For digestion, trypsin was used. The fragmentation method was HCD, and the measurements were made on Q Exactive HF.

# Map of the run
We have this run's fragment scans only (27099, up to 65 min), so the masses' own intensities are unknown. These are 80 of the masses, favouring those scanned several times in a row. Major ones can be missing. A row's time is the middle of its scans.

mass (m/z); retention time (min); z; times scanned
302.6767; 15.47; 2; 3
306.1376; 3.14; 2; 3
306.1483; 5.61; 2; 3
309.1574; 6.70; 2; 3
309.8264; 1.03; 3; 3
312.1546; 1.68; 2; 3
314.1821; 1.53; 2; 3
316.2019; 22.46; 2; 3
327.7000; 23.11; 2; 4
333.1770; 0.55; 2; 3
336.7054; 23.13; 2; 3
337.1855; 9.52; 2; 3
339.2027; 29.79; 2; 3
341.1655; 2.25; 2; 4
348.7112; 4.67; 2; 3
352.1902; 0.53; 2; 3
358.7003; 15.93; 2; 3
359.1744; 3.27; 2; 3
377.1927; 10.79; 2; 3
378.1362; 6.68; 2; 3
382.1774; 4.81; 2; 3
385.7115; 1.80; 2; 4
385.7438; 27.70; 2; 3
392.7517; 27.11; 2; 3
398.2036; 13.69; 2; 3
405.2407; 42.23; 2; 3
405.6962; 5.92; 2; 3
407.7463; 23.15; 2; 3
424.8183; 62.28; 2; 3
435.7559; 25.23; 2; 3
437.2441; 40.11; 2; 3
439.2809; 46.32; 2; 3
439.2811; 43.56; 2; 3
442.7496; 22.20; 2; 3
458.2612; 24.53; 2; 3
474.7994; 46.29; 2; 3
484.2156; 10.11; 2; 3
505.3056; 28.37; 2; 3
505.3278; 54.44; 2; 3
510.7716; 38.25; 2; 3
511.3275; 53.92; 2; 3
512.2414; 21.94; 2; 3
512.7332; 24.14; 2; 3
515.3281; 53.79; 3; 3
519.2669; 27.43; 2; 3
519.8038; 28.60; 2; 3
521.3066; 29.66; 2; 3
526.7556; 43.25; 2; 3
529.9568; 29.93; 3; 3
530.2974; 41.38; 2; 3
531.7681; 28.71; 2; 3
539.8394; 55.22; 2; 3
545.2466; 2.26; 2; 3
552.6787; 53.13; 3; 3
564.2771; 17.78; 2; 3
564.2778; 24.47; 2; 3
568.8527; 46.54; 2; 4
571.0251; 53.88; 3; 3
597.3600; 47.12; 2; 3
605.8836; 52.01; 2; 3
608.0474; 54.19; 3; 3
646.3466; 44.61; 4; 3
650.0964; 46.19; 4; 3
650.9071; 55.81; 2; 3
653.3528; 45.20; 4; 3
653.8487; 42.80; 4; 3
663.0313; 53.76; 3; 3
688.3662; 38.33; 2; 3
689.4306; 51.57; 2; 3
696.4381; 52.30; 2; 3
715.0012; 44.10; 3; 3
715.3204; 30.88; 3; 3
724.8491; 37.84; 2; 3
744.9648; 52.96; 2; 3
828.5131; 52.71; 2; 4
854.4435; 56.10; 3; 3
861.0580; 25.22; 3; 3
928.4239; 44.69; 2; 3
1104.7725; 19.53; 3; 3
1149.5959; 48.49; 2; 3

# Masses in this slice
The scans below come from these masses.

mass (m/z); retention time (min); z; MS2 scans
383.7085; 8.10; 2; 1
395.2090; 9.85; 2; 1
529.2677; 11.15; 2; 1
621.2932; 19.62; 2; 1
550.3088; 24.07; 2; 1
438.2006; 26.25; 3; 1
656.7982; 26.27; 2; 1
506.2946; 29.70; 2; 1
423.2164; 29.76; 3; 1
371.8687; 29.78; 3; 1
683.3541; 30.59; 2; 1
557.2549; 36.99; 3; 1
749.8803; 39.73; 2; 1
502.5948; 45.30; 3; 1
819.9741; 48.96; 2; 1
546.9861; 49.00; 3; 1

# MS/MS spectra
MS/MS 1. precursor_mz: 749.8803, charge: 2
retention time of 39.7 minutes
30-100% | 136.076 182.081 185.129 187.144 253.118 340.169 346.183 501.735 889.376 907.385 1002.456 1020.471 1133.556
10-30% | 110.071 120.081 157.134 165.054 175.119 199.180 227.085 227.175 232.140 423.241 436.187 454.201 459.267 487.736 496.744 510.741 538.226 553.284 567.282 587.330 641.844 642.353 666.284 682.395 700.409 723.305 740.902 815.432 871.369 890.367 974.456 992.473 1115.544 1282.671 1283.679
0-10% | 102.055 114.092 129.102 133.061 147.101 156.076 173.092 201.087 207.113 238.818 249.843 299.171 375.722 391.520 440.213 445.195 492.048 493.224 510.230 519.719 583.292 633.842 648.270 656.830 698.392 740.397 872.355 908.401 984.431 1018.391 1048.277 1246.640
Plausible peptides:
1) EAEAHQGPSIIIAY - 0.99
Annotation: 102.055 a1, 110.071 Imm-H, 136.076 Imm-Y, 157.134 int(IA-CO), 173.092 a2, 182.081 y1, 185.129 int(IA), 199.180 int(II-CO), 201.087 b2, 227.175 int(II), 253.118 y2, 445.195 b9-H2O++, 454.201 b9++, 501.735 b10-H2O++, 510.230 a5, 510.741 b10++, 538.226 b5, 567.282 b11++, 648.270 b6-H2O, 666.284 b6, 723.305 b7, 889.376 b9-H2O, 890.367 b9-NH3, 907.385 b9, 992.473 a10, 1002.456 b10-H2O, 1020.471 b10, 1115.544 b11-H2O, 1133.556 b11, 1246.640 b12

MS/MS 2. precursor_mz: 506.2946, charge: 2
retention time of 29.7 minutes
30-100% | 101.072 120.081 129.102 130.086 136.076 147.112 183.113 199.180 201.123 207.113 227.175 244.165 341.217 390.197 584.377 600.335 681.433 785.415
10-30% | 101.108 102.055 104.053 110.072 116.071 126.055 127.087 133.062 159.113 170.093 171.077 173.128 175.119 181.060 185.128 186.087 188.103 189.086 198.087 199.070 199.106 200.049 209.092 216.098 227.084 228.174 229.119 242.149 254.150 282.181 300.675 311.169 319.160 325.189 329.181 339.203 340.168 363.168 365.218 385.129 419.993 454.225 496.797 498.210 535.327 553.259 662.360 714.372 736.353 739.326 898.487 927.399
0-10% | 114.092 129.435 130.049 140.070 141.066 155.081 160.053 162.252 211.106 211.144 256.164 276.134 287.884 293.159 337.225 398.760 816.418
Plausible peptides:
1) ILANPLAGDK - 0.99
Annotation: 101.108 Imm-K, 129.102 y1-H2O, 130.086 y1-NH3, 147.112 y1, 199.180 a2, 227.175 b2, 242.149 int(LAG), 282.181 int(PLA), 300.675 y6++, 319.160 y3, 325.189 int(NPL), 339.203 int(PLAG), 390.197 y4, 454.225 int(PLAGD), 600.335 y6, 714.372 y7, 785.415 y8, 898.487 y9

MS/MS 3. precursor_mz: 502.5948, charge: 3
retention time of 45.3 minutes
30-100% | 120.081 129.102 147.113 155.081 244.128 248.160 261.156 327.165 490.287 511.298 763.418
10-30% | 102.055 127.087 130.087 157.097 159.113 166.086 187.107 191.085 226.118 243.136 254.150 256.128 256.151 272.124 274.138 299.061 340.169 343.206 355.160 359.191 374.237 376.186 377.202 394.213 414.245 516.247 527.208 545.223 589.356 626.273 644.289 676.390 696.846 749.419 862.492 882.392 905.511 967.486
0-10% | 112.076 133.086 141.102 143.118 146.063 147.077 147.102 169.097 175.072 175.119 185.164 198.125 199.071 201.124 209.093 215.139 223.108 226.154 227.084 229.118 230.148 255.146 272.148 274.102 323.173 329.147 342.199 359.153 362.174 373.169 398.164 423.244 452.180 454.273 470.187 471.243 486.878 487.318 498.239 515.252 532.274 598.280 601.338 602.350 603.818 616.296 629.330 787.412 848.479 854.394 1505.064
Plausible peptides:
1) ESGVDGVVSSVLETK - 0.99
Annotation: 102.055 a1, 129.102 y1-H2O, 130.087 y1-NH3, 147.113 y1, 199.071 b2-H2O, 226.118 int(SGV-H2O), 230.148 y2-H2O, 244.128 int(SGV), 248.160 y2, 256.128 int(VSS-H2O), 272.124 int(GVD), 274.102 b3, 274.138 int(VSS), 329.147 int(GVDG), 342.199 int(VLE), 355.160 b4-H2O, 359.153 int(SGVD), 359.191 y3-H2O, 373.169 b4, 377.202 y3, 470.187 b5-H2O, 490.287 y4, 527.208 b6-H2O, 545.223 b6, 589.356 y5, 616.296 a7, 626.273 b7-H2O, 644.289 b7, 676.390 y6, 763.418 y7, 862.492 y8

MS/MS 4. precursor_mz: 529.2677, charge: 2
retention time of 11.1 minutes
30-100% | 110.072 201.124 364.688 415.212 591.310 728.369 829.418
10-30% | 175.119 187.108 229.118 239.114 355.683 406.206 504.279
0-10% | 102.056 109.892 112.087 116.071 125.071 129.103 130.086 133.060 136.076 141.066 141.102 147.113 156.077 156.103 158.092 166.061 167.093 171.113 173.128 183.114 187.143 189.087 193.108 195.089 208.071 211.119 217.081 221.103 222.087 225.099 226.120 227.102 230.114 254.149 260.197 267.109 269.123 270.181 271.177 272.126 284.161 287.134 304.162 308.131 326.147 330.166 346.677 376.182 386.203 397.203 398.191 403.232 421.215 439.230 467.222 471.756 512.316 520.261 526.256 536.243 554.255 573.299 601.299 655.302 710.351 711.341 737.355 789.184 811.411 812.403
Plausible peptides:
1) DITHSTVER - 0.99
Annotation: 102.056 Imm-E, 110.072 Imm-H, 112.087 Imm-R-NH3, 158.092 y1-NH3, 175.119 y1, 189.087 int(ST), 201.124 a2, 211.119 int(TH-CO), 221.103 int(TH-H2O), 225.099 int(HS), 229.118 b2, 239.114 int(TH), 287.134 y2-NH3, 304.162 y2, 326.147 int(THS), 330.166 b3, 355.683 y6-H2O++, 364.688 y6++, 386.203 y3-NH3, 403.232 y3, 406.206 y7-H2O++, 415.212 y7++, 439.230 a4, 467.222 b4, 471.756 y8++, 504.279 y4, 520.261 parent-H2O++, 536.243 b5-H2O, 554.255 b5, 573.299 y5-H2O, 591.310 y5, 655.302 b6, 710.351 y6-H2O, 711.341 y6-NH3, 728.369 y6, 811.411 y7-H2O, 829.418 y7

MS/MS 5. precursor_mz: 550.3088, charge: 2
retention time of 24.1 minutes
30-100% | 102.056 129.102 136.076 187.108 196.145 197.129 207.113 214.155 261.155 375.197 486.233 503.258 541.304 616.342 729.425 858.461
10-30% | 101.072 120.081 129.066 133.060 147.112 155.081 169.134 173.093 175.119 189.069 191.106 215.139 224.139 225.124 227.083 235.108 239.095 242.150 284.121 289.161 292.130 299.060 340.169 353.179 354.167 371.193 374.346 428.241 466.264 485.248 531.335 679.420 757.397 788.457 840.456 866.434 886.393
Plausible peptides:
1) QIELIQNGGK - 0.99
Annotation: 101.072 a1, 102.056 Imm-E, 129.102 y1-H2O, 147.112 y1, 187.108 y2-NH3, 214.155 a2, 224.139 b2-H2O, 225.124 b2-NH3, 242.150 b2, 261.155 y3, 353.179 b3-H2O, 354.167 b3-NH3, 371.193 b3, 375.197 y4, 466.264 b4-H2O, 486.233 y5-NH3, 503.258 y5, 541.304 parent-H2O++, 616.342 y6, 729.425 y7, 840.456 y8-H2O, 858.461 y8

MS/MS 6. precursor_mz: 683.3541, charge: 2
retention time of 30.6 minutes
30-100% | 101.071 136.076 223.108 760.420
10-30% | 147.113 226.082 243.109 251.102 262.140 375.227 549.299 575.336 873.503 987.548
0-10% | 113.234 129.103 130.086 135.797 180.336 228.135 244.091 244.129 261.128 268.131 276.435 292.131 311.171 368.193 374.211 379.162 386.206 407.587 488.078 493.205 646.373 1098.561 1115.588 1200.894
Plausible peptides:
1) SYQNINASIIDK - 0.99
Annotation: 101.071 Imm-Q, 129.103 y1-H2O, 130.086 y1-NH3, 136.076 Imm-Y, 147.113 y1, 223.108 a2, 228.135 int(NI), 243.109 int(QN), 244.129 y2-H2O, 251.102 b2, 262.140 y2, 292.131 int(YQ), 375.227 y3, 379.162 b3, 386.206 int(INAS), 493.205 b4, 549.299 y10-H2O++, 575.336 y5, 646.373 y6, 760.420 y7, 873.503 y8, 987.548 y9

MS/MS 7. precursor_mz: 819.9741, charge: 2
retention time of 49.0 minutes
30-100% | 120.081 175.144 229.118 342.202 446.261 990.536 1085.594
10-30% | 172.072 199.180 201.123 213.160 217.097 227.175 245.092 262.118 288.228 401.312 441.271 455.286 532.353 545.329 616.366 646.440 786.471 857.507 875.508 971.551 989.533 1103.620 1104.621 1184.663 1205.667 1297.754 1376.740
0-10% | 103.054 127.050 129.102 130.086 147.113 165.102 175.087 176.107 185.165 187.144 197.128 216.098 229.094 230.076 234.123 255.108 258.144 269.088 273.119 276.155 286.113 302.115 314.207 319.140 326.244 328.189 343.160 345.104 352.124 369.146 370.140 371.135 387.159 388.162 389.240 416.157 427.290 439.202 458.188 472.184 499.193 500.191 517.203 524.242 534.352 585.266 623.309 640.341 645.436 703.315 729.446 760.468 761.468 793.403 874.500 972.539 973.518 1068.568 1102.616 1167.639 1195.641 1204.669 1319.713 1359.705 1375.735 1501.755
Plausible peptides:
1) IDILVNNAGLAVGLEK - 0.99
Annotation: 129.102 y1-H2O, 130.086 y1-NH3, 147.113 y1, 201.123 a2, 229.118 b2, 258.144 y2-H2O, 276.155 y2, 314.207 a3, 326.244 int(ILV), 342.202 b3, 389.240 y3, 427.290 a4, 441.271 int(DILV), 446.261 y4, 455.286 b4, 545.329 y5, 616.366 y6, 729.446 y7, 786.471 y8, 857.507 y9, 971.551 y10, 1068.568 y11-NH3, 1085.594 y11, 1167.639 y12-NH3, 1184.663 y12, 1297.754 y13

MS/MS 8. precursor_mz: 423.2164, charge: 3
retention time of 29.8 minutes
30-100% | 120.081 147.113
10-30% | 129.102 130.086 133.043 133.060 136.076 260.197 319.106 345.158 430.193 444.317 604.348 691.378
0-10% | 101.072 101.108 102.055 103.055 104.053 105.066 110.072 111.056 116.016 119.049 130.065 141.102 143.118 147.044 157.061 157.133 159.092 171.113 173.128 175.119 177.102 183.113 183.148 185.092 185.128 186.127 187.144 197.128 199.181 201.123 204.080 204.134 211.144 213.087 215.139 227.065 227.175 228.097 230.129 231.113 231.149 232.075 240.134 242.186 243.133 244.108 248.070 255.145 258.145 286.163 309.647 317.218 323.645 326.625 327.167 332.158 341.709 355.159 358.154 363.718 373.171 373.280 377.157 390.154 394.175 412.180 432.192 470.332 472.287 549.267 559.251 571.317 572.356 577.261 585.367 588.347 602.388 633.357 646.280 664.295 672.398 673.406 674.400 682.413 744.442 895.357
Plausible peptides:
1) KEDGFSC(+57.02)ALLK - 0.99
Annotation: 101.108 a1, 102.055 Imm-E, 120.081 Imm-F, 129.102 y1-H2O, 130.086 y1-NH3, 133.043 Imm-C(cam), 147.113 y1, 157.133 int(AL-CO), 185.128 int(AL), 187.144 y3++, 199.181 int(LL-CO), 204.080 int(C(+57.02)A-CO), 227.175 int(LL), 232.075 int(C(+57.02)A), 240.134 b2-H2O, 242.186 y2-H2O, 248.070 int(SC(+57.02)), 258.145 b2, 260.197 y2, 319.106 int(SC(+57.02)A), 323.645 b6-H2O++, 345.158 int(C(+57.02)AL), 355.159 b3-H2O, 373.171 b3, 373.280 y3, 412.180 b4-H2O, 430.193 b4, 432.192 int(SC(+57.02)AL), 444.317 y4, 549.267 a5, 559.251 b5-H2O, 577.261 b5, 604.348 y5, 646.280 b6-H2O, 664.295 b6, 691.378 y6, 895.357 b8

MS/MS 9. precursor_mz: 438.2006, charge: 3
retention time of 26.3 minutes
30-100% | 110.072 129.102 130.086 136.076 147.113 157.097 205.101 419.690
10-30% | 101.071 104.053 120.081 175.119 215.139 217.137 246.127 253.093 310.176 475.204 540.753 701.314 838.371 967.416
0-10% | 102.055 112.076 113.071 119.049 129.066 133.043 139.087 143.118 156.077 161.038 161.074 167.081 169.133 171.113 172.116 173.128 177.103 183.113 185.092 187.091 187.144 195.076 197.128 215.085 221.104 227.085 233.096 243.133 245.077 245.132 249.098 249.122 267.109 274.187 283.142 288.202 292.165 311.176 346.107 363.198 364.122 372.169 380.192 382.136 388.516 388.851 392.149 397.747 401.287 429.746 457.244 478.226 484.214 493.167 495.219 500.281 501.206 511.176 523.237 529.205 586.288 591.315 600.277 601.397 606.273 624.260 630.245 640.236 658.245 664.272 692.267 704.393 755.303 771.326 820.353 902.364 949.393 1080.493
Plausible peptides:
1) TMLEHDEFYK - 0.99
Annotation: 102.055 Imm-E, 104.053 Imm-M, 110.072 Imm-H, 120.081 Imm-F, 129.102 y1-H2O, 130.086 y1-NH3, 136.076 Imm-Y, 147.113 y1, 205.101 a2, 215.085 b2-H2O, 215.139 int(LE-CO), 217.137 int(ML-CO), 233.096 b2, 243.133 int(LE), 245.077 int(DE), 245.132 int(ML), 249.098 int(EH-H2O), 253.093 int(HD), 267.109 int(EH), 292.165 y2-H2O, 310.176 y2, 380.192 int(LEH), 382.136 int(EHD), 419.690 y6++, 457.244 y3, 475.204 y7-H2O++, 484.214 y7++, 495.219 int(LEHD), 511.176 int(EHDE), 529.205 int(HDEF), 540.753 y8++, 586.288 y4, 606.273 y9++, 701.314 y5, 838.371 y6, 967.416 y7, 1080.493 y8

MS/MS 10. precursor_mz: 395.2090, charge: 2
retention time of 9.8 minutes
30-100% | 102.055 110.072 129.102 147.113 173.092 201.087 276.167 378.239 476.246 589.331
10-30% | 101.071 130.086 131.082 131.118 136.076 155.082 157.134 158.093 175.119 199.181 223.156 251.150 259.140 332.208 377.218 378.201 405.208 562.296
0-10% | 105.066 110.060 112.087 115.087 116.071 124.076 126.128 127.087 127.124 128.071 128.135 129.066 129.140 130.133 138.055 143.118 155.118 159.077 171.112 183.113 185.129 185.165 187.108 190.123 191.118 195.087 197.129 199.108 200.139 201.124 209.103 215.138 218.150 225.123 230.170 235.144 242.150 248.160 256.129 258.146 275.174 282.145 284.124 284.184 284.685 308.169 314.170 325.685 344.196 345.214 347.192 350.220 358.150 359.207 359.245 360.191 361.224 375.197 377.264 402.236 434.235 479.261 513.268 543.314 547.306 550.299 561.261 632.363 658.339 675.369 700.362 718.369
Plausible peptides:
1) AEIAETR - 0.99
Annotation: 102.055 Imm-E, 112.087 Imm-R-NH3, 158.093 y1-NH3, 173.092 a2, 175.119 y1, 201.087 b2, 259.140 y2-NH3, 276.167 y2, 314.170 b3, 405.208 y3, 476.246 y4, 589.331 y5, 700.362 y6-H2O, 718.369 y6

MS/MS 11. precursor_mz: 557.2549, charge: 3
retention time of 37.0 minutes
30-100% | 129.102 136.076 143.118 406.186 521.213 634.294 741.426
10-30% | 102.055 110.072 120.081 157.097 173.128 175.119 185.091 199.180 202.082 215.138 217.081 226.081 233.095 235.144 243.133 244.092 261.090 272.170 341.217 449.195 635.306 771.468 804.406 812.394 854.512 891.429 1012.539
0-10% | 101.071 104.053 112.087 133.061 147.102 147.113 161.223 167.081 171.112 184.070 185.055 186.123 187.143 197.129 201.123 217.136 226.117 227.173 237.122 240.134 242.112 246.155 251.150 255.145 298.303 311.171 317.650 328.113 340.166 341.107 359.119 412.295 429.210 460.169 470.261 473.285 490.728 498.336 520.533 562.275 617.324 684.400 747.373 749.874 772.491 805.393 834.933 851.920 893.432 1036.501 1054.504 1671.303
Plausible peptides:
1) GVNEDTYSGILDC(+57.02)AR - 0.99
Annotation: 102.055 Imm-E, 112.087 Imm-R-NH3, 129.102 a2, 136.076 Imm-Y, 157.097 b2, 175.119 y1, 246.155 y2, 317.650 y5++, 341.107 int(NED-H2O), 359.119 int(NED), 406.186 y3, 460.169 int(NEDT), 521.213 y4, 634.294 y5, 747.373 y6, 804.406 y7, 891.429 y8, 1036.501 y9-H2O, 1054.504 y9

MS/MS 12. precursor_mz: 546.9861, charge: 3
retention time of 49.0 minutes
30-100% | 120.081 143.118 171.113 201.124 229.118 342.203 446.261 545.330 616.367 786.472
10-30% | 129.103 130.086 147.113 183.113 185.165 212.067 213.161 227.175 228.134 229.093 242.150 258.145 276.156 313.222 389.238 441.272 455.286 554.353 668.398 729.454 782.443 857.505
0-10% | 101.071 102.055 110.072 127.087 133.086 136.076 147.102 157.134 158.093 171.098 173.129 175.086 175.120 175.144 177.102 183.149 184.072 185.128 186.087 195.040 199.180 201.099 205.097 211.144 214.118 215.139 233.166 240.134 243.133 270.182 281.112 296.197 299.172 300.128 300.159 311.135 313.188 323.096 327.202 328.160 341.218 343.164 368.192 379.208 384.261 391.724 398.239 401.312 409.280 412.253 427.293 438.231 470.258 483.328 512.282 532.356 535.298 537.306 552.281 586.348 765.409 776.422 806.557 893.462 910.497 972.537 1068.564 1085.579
Same neutral mass as scan 7, in a different charge state and at about the same time. The peaks in common include that scan's y2, y3, y4, y5, y6, y7, y8 and y9.
Plausible peptides:
1) IDILVNNAGLAVGLEK - 0.99
Annotation: 102.055 Imm-E, 129.103 y1-H2O, 130.086 y1-NH3, 143.118 int(GL-CO), 147.113 y1, 157.134 int(LA-CO), 158.093 int(NA-CO), 171.113 int(GL), 185.128 int(LA), 185.165 int(LV-CO), 186.087 int(NA), 199.180 int(IL-CO), 201.099 int(NN-CO), 201.124 a2, 213.161 int(LV), 214.118 int(VN), 215.139 int(LE-CO), 227.175 int(IL), 228.134 int(AVG), 229.093 int(NN), 229.118 b2, 242.150 int(AGL), 243.133 int(LE), 258.145 y2-H2O, 270.182 int(VGL), 276.156 y2, 300.128 int(NNA), 313.188 int(AGLA), 327.202 int(LVN), 328.160 int(VNN), 341.218 int(GLAV), 342.203 b3, 389.238 y3, 427.293 a4, 441.272 int(DILV), 446.261 y4, 455.286 b4, 545.330 y5, 554.353 b5, 616.367 y6, 668.398 b6, 729.454 y7, 765.409 b7-NH3, 782.443 b7, 786.472 y8, 857.505 y9, 910.497 b9, 1068.564 y11-NH3

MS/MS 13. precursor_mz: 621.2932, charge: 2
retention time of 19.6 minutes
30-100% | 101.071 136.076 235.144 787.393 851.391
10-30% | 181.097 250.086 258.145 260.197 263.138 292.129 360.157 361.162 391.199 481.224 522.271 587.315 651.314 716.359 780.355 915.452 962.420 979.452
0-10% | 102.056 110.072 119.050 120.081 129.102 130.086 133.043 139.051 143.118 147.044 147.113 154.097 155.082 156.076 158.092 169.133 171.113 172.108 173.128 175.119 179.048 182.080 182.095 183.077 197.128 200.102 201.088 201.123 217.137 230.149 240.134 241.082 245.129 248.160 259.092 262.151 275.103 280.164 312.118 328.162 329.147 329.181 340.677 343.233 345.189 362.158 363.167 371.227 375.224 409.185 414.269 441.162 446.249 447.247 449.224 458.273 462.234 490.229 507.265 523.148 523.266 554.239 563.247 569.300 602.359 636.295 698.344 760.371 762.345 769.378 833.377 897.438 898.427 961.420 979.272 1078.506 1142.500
Plausible peptides:
1) VYQAEELM(+15.99)SR - 0.99
Annotation: 101.071 Imm-Q, 102.056 Imm-E, 136.076 Imm-Y, 158.092 y1-NH3, 172.108 int(QA-CO), 175.119 y1, 183.077 int(AE-H2O), 200.102 int(QA), 201.088 int(AE), 235.144 a2, 241.082 int(EE-H2O), 245.129 b2-H2O, 259.092 int(EE), 262.151 y2, 263.138 b2, 292.129 int(YQ), 329.147 int(QAE), 345.189 y3-CH4SO, 363.167 int(YQA), 391.199 b3, 409.185 y3, 458.273 y4-CH4SO, 462.234 b4, 481.224 y8-H2O++, 490.229 y8++, 522.271 y4, 563.247 y9-NH3++, 587.315 y5-CH4SO, 651.314 y5, 716.359 y6-CH4SO, 762.345 y6-H2O, 780.355 y6, 787.393 y7-CH4SO, 833.377 y7-H2O, 851.391 y7, 915.452 y8-CH4SO, 962.420 b8-H2O, 979.452 y8

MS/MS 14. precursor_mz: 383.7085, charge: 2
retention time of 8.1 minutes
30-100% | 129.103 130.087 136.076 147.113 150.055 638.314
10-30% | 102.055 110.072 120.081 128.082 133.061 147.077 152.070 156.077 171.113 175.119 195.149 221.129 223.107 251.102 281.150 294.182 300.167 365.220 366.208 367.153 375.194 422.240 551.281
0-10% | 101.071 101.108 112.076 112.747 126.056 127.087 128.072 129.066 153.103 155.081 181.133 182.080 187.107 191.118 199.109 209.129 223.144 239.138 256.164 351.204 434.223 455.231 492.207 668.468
Plausible peptides:
1) KSEAGFK - 0.99
Annotation: 101.108 a1, 102.055 Imm-E, 120.081 Imm-F, 129.103 y1-H2O, 130.087 y1-NH3, 147.113 y1, 199.109 b2-NH3, 294.182 y2, 351.204 y3, 375.194 parent-NH3++, 422.240 y4, 551.281 y5, 638.314 y6

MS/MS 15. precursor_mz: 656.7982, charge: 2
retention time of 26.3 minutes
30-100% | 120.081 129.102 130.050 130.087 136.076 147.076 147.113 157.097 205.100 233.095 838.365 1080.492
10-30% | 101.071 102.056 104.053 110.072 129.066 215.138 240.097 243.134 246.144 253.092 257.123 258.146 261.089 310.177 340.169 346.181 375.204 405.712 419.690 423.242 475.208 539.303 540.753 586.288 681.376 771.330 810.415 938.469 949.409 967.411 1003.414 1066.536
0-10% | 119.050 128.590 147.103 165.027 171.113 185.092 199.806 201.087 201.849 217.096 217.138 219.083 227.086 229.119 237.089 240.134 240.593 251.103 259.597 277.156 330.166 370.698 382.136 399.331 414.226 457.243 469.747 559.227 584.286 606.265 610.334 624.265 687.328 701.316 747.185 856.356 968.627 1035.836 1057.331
Same neutral mass as scan 9, at another charge and at about the same time. The peaks in common include scan 9's y4, y5, y6, y6++, y7, y8, y8++ and y9++.
Plausible peptides:
1) TMLEHDEFYK - 0.99
Annotation: 102.056 Imm-E, 104.053 Imm-M, 110.072 Imm-H, 120.081 Imm-F, 129.102 y1-H2O, 130.087 y1-NH3, 136.076 Imm-Y, 147.113 y1, 205.100 a2, 215.138 int(LE-CO), 233.095 b2, 243.134 int(LE), 253.092 int(HD), 310.177 y2, 346.181 b3, 382.136 int(EHD), 419.690 y6++, 457.243 y3, 475.208 y7-H2O++, 540.753 y8++, 586.288 y4, 606.265 y9++, 701.316 y5, 838.365 y6, 856.356 b7, 949.409 y7-H2O, 967.411 y7, 1003.414 b8, 1080.492 y8

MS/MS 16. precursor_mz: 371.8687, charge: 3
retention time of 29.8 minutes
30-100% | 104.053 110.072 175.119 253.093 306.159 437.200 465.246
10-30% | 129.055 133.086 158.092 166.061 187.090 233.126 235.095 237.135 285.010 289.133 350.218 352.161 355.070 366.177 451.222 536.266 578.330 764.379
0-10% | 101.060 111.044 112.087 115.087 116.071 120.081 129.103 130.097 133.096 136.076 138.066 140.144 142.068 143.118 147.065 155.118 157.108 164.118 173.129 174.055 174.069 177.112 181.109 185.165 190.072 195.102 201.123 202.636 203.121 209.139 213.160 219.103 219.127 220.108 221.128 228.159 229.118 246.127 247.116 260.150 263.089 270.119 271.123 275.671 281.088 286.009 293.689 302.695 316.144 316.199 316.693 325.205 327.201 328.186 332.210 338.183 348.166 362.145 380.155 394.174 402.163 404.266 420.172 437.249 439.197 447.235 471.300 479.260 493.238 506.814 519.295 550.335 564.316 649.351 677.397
Plausible peptides:
1) LVHDLVMMR - 0.99
Annotation: 104.053 Imm-M, 110.072 Imm-H, 112.087 Imm-R-NH3, 157.108 y1-H2O, 158.092 y1-NH3, 175.119 y1, 185.165 a2, 201.123 int(DL-CO), 209.139 int(VH-CO), 213.160 b2, 219.103 y3++, 229.118 int(DL), 233.126 b4++, 235.095 int(MM-CO), 237.135 int(VH), 253.093 int(HD), 263.089 int(MM), 289.133 y2-NH3, 306.159 y2, 328.186 int(DLV), 332.210 b3-H2O, 350.218 b3, 352.161 int(VHD), 366.177 int(HDL), 420.172 y3-NH3, 437.200 y3, 437.249 a4, 447.235 b4-H2O, 451.222 y7++, 465.246 b4, 536.266 y4, 550.335 a5, 578.330 b5, 649.351 y5, 677.397 b6, 764.379 y6

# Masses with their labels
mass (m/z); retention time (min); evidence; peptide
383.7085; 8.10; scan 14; KSEAGFK
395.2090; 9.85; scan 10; AEIAETR
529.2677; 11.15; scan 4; DITHSTVER
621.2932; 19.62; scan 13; VYQAEELM(+15.99)SR
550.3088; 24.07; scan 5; QIELIQNGGK
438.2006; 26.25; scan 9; TMLEHDEFYK
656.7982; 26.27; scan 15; TMLEHDEFYK
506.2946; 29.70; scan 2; ILANPLAGDK
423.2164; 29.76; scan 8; KEDGFSC(+57.02)ALLK
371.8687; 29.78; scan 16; LVHDLVMMR
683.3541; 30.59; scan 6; SYQNINASIIDK
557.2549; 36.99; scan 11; GVNEDTYSGILDC(+57.02)AR
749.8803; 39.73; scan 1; EAEAHQGPSIIIAY
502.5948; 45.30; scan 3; ESGVDGVVSSVLETK
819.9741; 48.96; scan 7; IDILVNNAGLAVGLEK
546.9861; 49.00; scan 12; IDILVNNAGLAVGLEK